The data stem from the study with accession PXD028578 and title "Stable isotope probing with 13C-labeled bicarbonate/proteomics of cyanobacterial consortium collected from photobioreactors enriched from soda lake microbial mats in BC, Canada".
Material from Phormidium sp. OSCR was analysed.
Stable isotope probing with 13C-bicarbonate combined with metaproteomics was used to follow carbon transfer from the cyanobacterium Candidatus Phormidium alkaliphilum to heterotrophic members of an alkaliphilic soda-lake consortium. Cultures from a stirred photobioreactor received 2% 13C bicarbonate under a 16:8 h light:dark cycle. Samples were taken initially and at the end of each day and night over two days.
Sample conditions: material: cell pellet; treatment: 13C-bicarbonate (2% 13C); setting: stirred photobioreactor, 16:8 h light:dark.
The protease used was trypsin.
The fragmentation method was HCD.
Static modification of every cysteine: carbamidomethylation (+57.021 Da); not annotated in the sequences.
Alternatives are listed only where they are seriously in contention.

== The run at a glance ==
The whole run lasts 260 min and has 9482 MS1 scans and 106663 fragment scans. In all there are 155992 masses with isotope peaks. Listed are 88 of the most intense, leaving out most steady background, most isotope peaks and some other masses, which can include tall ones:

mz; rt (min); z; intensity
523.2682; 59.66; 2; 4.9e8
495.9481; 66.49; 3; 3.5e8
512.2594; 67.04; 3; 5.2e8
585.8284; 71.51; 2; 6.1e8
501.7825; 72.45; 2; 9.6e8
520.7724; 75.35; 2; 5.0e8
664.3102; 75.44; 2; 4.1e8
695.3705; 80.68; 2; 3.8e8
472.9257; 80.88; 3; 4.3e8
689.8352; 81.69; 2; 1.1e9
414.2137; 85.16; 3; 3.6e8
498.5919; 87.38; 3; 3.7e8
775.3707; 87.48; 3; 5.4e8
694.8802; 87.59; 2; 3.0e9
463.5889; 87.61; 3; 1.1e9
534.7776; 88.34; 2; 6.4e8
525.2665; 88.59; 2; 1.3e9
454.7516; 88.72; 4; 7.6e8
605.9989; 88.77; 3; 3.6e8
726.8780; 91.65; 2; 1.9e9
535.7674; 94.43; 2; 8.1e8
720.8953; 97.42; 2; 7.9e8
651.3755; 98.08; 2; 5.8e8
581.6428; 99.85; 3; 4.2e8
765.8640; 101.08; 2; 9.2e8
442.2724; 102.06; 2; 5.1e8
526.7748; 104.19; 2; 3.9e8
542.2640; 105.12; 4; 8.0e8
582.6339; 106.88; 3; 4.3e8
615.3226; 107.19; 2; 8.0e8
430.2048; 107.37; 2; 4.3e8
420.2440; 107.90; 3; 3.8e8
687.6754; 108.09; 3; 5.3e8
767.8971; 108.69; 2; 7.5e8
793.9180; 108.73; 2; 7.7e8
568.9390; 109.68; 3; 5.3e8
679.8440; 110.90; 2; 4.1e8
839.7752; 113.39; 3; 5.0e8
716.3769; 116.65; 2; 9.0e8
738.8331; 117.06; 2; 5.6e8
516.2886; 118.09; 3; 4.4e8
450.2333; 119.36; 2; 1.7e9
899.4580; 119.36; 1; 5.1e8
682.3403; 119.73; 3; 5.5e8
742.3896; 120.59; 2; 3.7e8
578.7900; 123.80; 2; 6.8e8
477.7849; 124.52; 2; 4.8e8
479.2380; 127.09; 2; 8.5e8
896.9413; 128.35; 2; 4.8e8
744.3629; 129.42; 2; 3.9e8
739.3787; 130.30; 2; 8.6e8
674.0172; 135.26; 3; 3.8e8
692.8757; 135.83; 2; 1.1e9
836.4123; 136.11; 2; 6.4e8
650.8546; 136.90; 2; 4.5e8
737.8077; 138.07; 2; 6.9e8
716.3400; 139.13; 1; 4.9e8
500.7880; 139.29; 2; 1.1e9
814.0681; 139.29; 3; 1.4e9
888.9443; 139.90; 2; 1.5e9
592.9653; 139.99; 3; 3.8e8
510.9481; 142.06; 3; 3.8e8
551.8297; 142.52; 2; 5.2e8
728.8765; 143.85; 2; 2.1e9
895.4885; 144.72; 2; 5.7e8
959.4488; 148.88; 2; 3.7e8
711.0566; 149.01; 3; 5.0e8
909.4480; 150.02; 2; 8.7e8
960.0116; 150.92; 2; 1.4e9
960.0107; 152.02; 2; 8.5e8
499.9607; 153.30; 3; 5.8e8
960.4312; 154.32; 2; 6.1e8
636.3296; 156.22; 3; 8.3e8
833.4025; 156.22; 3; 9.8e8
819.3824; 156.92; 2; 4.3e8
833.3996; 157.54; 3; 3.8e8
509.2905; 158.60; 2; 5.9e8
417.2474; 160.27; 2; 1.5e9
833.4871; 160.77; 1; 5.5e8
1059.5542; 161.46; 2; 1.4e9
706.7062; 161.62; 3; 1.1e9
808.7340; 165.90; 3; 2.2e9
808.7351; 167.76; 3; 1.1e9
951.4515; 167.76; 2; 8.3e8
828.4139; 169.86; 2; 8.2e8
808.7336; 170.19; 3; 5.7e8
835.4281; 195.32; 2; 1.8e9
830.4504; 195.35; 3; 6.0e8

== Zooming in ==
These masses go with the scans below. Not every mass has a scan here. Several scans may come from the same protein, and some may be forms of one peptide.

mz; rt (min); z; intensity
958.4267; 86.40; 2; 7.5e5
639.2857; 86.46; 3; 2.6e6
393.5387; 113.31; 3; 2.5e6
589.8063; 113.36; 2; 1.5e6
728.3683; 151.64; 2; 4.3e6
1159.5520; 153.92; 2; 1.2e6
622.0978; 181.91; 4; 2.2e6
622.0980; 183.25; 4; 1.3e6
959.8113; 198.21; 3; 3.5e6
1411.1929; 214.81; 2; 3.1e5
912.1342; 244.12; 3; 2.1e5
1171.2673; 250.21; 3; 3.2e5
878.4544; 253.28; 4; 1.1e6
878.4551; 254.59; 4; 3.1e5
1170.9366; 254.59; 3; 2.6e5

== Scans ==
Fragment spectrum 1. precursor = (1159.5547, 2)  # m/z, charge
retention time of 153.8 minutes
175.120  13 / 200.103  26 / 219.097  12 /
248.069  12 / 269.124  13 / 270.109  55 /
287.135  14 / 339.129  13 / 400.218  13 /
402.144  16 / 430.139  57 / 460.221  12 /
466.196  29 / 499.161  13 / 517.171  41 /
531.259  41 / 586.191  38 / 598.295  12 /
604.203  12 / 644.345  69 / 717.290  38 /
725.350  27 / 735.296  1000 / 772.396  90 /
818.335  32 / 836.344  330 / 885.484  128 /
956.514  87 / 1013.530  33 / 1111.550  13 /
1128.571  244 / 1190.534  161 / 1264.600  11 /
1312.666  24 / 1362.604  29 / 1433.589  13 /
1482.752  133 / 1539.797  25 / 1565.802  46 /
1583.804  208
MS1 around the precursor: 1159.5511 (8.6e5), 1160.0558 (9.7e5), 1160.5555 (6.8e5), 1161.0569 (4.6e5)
Interpretation: MKEAALQIAGDPSGITPGDCSSL
Probability: 99%
Fragment matches:
466.196	y4
735.296	y7
836.344	y8
1190.534	y12
460.221	b4
531.259	b5
644.345	b6
772.396	b7
885.484	b8
956.514	b9
1128.571	b11
1312.666	b13
1482.752	b15
1583.804	b16
717.290	y7-H2O
818.335	y8-H2O
1111.550	b11-NH3
1565.802	b16-H2O
248.069	internal CS
270.109	internal GDP
400.218	internal KEAA
430.139	internal PGDC
517.171	internal PGDCS
604.203	internal PGDCSS

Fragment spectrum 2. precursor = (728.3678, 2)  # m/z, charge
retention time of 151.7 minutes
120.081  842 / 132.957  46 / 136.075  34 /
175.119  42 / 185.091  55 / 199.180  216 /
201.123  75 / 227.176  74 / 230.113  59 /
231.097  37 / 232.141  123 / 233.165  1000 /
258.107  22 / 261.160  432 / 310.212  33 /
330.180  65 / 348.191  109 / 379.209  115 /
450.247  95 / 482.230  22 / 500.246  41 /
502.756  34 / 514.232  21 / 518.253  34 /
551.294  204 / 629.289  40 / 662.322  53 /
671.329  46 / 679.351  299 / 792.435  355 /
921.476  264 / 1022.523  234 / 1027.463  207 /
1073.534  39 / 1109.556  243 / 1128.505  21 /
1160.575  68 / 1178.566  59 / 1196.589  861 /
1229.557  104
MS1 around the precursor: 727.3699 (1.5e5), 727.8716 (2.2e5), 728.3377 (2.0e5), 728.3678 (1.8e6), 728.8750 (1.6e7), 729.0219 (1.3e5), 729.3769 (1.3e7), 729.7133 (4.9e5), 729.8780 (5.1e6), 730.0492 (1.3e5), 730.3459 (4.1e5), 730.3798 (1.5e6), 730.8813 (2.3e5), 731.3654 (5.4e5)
Interpretation: IITTPSGDWFYR
Probability: 90%
Fragment matches:
175.119	y1
671.329	y4
1027.463	y8
514.232	y8(2+)
1128.505	y9
1229.557	y10
227.176	b2
310.212	b3-H2O
199.180	a2
120.081	F immonium
136.075	Y immonium
Further peaks fit a co-eluting peptide: FLSSTEIQTAFGR, 2+, precursor 728.87. Ions: y2 232.141, b2 261.160, b3 348.191, y3 379.209, y4 450.247, y5 551.294, y6 679.351, y7 792.435, y8 921.476, y9 1022.523, y10 1109.556, y11 1196.589

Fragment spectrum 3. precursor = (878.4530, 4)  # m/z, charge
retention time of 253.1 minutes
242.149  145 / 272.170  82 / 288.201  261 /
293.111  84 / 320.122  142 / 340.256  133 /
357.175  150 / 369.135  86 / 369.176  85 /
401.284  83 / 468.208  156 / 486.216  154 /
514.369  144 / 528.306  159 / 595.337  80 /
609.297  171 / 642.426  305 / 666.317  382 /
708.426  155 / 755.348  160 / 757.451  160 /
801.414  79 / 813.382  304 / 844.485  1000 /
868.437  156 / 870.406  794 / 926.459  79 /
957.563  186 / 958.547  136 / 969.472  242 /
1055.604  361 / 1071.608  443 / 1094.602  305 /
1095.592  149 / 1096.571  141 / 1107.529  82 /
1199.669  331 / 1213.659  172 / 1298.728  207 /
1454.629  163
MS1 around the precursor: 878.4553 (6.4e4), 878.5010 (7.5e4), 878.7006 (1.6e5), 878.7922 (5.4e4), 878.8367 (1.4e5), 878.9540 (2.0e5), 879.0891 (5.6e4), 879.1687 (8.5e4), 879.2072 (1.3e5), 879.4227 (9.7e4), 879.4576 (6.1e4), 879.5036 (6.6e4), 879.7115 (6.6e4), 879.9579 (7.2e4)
Interpretation: EADAVLTAALETIVEAVSSDDKVTLVGFGSFEAR
Probability: 60%
Fragment matches:
609.297	y5
666.317	y6
813.382	y7
870.406	y8
969.472	y9
486.216	b5
369.135	b4-H2O
468.208	b5-H2O
357.175	internal ADAV

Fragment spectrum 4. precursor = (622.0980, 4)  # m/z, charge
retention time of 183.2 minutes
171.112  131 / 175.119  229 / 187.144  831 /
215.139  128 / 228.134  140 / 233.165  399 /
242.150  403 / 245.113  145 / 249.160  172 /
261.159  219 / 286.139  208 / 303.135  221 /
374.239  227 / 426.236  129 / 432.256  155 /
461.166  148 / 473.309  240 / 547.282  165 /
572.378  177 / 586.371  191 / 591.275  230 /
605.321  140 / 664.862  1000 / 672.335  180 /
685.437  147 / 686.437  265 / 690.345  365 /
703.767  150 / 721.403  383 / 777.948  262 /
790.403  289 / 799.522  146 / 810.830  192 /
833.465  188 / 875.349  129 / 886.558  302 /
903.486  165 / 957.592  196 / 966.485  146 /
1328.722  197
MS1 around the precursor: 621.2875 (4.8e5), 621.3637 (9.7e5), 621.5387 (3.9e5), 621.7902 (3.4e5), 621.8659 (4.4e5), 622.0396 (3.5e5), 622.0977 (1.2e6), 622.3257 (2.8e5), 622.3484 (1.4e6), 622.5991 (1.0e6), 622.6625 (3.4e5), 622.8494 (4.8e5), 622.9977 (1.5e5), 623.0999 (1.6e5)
Interpretation: QYADIVIQILPTNLIKDDKER
Probability: 99%
Fragment matches:
175.119	y1
432.256	y3
547.282	y4
790.403	y6
903.486	y7
1328.722	y11
664.862	y11(2+)
721.403	y12(2+)
777.948	y13(2+)
591.275	b5
690.345	b6
833.465	y14-NH3(2+)
461.166	b4-NH3
672.335	b6-H2O
228.134	internal NL
242.150	internal IQ
426.236	internal LPTN

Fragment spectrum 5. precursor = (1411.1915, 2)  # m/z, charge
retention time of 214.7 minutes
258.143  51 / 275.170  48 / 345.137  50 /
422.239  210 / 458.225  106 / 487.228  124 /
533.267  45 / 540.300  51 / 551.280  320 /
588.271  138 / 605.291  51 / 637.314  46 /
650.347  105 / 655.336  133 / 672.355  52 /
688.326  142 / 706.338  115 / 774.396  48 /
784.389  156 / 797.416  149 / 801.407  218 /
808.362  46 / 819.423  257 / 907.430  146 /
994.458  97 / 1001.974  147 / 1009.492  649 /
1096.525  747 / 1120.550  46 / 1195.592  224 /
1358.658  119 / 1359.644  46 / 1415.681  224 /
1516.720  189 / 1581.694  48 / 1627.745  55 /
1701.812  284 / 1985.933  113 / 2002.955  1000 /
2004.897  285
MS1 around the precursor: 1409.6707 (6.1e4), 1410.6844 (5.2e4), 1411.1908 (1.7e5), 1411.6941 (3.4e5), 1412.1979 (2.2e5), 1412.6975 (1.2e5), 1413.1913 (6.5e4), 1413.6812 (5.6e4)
Interpretation: no peptide assigned

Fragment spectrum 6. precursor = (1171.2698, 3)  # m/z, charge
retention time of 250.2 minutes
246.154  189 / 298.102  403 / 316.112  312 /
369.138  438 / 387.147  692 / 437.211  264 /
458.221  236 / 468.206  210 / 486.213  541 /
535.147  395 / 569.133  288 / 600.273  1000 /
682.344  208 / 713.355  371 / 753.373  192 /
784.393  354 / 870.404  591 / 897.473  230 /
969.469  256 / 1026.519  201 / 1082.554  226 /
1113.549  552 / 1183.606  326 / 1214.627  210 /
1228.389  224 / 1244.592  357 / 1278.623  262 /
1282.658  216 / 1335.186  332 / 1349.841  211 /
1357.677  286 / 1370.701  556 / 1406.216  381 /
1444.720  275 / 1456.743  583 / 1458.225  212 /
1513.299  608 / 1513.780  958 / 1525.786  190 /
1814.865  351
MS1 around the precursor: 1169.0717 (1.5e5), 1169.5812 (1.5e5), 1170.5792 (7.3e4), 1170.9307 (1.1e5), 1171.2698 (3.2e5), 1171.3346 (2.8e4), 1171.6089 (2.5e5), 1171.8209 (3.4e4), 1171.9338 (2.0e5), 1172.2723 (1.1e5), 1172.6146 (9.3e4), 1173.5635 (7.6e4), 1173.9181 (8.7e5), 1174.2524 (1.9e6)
Interpretation: EADAVLTAALETIVEAVSSDDKVTLVGFGSFEAR picked at isotope +1
Probability: 90%
Fragment matches:
246.154	y2
870.404	y8
969.469	y9
1082.554	y10
1183.606	y11
1282.658	y12
1525.786	y14
1814.865	y17
1278.623	y24(2+)
1335.186	y25(2+)
1370.701	y26(2+)
1406.216	y27(2+)
1456.743	y28(2+)
1513.299	y29(2+)
316.112	b3
387.147	b4
486.213	b5
298.102	b3-H2O
369.138	b4-H2O
468.206	b5-H2O
682.344	b7-H2O
753.373	b8-H2O
458.221	a5

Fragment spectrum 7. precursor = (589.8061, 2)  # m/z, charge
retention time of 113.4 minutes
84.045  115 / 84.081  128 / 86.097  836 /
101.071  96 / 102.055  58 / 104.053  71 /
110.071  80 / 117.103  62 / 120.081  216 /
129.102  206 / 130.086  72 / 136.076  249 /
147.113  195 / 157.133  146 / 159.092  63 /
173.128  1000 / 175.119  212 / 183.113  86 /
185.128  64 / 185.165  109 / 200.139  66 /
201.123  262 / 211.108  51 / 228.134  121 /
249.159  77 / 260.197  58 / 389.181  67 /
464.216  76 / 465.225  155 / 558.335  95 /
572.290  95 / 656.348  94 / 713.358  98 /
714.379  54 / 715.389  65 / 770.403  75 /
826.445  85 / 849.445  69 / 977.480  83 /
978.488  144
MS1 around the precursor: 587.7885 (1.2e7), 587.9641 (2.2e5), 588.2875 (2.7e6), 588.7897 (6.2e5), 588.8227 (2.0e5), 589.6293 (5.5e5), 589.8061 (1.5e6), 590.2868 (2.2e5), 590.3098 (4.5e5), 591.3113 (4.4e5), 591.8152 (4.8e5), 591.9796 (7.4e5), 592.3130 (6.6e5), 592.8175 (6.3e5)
Interpretation: SIENAEQFLK
Probability: 90%
Fragment matches:
147.113	y1
260.197	y2
849.445	y7
978.488	y8
201.123	b2
129.102	y1-H2O
130.086	y1-NH3
183.113	b2-H2O
173.128	a2
84.045	E-H2O immonium
84.081	K-NH3 immonium
86.097	L/I immonium
101.071	Q immonium
102.055	E immonium
120.081	F immonium

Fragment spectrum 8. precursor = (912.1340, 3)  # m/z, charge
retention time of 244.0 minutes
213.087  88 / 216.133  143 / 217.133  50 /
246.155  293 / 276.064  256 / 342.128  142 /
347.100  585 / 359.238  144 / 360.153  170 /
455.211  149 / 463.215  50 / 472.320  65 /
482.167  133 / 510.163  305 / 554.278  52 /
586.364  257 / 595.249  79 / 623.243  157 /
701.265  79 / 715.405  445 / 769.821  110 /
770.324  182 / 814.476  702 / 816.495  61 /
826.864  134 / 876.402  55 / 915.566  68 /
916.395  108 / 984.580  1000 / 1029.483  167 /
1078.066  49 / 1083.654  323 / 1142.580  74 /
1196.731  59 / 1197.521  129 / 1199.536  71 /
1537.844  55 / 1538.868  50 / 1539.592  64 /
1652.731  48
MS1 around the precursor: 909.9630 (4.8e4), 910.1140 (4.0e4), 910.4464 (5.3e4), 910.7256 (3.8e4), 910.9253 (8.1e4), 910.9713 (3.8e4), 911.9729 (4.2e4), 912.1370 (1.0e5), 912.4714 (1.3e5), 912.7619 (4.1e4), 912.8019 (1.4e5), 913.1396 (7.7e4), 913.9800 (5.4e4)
Interpretation: CDAYISKPFDPDELVAVVENLLAR
Probability: 99%
Fragment matches:
246.155	y2
359.238	y3
472.320	y4
586.364	y5
715.405	y6
814.476	y7
984.580	y9
1083.654	y10
1196.731	y11
1537.844	y14
276.064	b2
347.100	b3
510.163	b4
623.243	b5
1197.521	b10
769.821	b13(2+)
482.167	a4
595.249	a5
213.087	internal DP
216.133	internal SK
342.128	internal PDE
360.153	internal PFD
455.211	internal PDEL
463.215	internal DAYI
554.278	internal PDELV
770.324	b13(2+) M+1

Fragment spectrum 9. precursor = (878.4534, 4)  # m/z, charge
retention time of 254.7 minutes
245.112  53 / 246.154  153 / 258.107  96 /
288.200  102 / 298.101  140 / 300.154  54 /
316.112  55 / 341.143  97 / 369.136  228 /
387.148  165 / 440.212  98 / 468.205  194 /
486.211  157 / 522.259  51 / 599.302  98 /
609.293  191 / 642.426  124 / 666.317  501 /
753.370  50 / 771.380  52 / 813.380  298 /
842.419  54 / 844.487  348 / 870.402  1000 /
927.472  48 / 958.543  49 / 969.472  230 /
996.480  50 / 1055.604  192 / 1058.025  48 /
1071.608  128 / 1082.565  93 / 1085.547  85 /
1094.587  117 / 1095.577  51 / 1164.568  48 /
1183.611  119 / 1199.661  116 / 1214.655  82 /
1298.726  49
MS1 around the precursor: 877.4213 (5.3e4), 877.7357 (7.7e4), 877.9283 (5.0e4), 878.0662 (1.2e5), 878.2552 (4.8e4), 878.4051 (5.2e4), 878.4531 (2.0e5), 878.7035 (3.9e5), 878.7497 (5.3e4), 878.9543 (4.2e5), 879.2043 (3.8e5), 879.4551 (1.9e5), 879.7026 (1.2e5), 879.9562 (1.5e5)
Interpretation: EADAVLTAALETIVEAVSSDDKVTLVGFGSFEAR
Probability: 90%
Fragment matches:
246.154	y2
522.259	y4
609.293	y5
666.317	y6
813.380	y7
870.402	y8
969.472	y9
1082.565	y10
1183.611	y11
316.112	b3
387.148	b4
486.211	b5
599.302	b6
771.380	b8
842.419	b9
1164.568	b23(2+)
298.101	b3-H2O
369.136	b4-H2O
468.205	b5-H2O
753.370	b8-H2O
258.107	internal ADA
300.154	internal VEA

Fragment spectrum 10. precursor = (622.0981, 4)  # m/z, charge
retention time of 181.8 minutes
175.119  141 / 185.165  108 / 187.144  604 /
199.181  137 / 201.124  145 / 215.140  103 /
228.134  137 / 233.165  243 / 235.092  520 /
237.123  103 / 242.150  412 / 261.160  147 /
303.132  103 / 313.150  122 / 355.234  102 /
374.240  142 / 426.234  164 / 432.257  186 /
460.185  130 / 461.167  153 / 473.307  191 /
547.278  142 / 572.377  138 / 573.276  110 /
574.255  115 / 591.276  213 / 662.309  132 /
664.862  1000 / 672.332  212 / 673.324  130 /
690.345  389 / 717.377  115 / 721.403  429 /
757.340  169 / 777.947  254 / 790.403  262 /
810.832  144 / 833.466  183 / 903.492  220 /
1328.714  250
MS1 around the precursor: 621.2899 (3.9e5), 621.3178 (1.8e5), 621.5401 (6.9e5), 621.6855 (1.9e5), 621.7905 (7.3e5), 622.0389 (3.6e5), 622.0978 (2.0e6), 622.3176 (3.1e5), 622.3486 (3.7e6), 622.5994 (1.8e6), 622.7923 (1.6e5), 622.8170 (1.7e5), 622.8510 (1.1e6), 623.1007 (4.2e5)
The same precursor as scan 4. Shared peaks include that scan's y3, y4, y6, y7, y11, y11(2+), y12(2+) and y13(2+).
Interpretation: QYADIVIQILPTNLIKDDKER
Probability: 99%
Fragment matches:
175.119	y1
432.257	y3
547.278	y4
662.309	y5
790.403	y6
903.492	y7
1328.714	y11
664.862	y11(2+)
721.403	y12(2+)
777.947	y13(2+)
591.276	b5
690.345	b6
833.466	y14-NH3(2+)
460.185	b4-H2O
461.167	b4-NH3
574.255	b5-NH3
672.332	b6-H2O
673.324	b6-NH3
228.134	internal NL
242.150	internal IQ
313.150	internal PTN
355.234	internal IQI
426.234	internal LPTN

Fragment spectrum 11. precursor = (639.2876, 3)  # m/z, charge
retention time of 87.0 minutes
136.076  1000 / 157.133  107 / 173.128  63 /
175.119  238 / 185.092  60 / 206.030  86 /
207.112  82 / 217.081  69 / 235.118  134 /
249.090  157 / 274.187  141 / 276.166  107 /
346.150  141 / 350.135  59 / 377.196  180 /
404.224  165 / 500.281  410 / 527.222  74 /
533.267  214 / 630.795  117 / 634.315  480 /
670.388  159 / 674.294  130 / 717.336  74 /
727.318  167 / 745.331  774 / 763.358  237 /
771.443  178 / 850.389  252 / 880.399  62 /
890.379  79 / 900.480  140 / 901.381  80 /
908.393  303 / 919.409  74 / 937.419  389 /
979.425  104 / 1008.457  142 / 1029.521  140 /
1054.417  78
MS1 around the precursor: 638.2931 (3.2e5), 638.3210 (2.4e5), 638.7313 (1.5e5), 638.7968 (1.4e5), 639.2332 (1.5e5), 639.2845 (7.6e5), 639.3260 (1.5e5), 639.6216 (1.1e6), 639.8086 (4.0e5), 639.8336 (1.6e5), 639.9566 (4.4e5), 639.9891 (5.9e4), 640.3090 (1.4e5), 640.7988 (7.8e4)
Interpretation: HPEYFAYASSETEQTR
Probability: 99%
Fragment matches:
175.119	y1
276.166	y2
404.224	y3
533.267	y4
634.315	y5
763.358	y6
850.389	y7
937.419	y8
1008.457	y9
235.118	b2
527.222	b4
674.294	b5
745.331	b6
908.393	b7
979.425	b8
919.409	y8-H2O
346.150	b3-H2O
727.318	b6-H2O
890.379	b7-H2O
717.336	a6
880.399	a7
217.081	internal SE
136.076	Y immonium

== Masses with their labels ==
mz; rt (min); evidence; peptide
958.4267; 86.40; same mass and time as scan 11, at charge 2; HPEYFAYASSETEQTR
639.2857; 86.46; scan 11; HPEYFAYASSETEQTR
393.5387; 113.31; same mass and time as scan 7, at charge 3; SIENAEQFLK
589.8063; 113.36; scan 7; SIENAEQFLK
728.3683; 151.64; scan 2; IITTPSGDWFYR
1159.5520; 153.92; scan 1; MKEAALQIAGDPSGITPGDCSSL
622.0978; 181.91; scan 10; QYADIVIQILPTNLIKDDKER
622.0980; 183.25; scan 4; QYADIVIQILPTNLIKDDKER
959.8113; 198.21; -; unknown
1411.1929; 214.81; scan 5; unknown
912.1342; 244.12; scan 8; CDAYISKPFDPDELVAVVENLLAR
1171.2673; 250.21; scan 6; EADAVLTAALETIVEAVSSDDKVTLVGFGSFEAR picked at isotope +1
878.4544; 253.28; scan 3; EADAVLTAALETIVEAVSSDDKVTLVGFGSFEAR (uncertain)
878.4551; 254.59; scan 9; EADAVLTAALETIVEAVSSDDKVTLVGFGSFEAR
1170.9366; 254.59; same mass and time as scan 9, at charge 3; EADAVLTAALETIVEAVSSDDKVTLVGFGSFEAR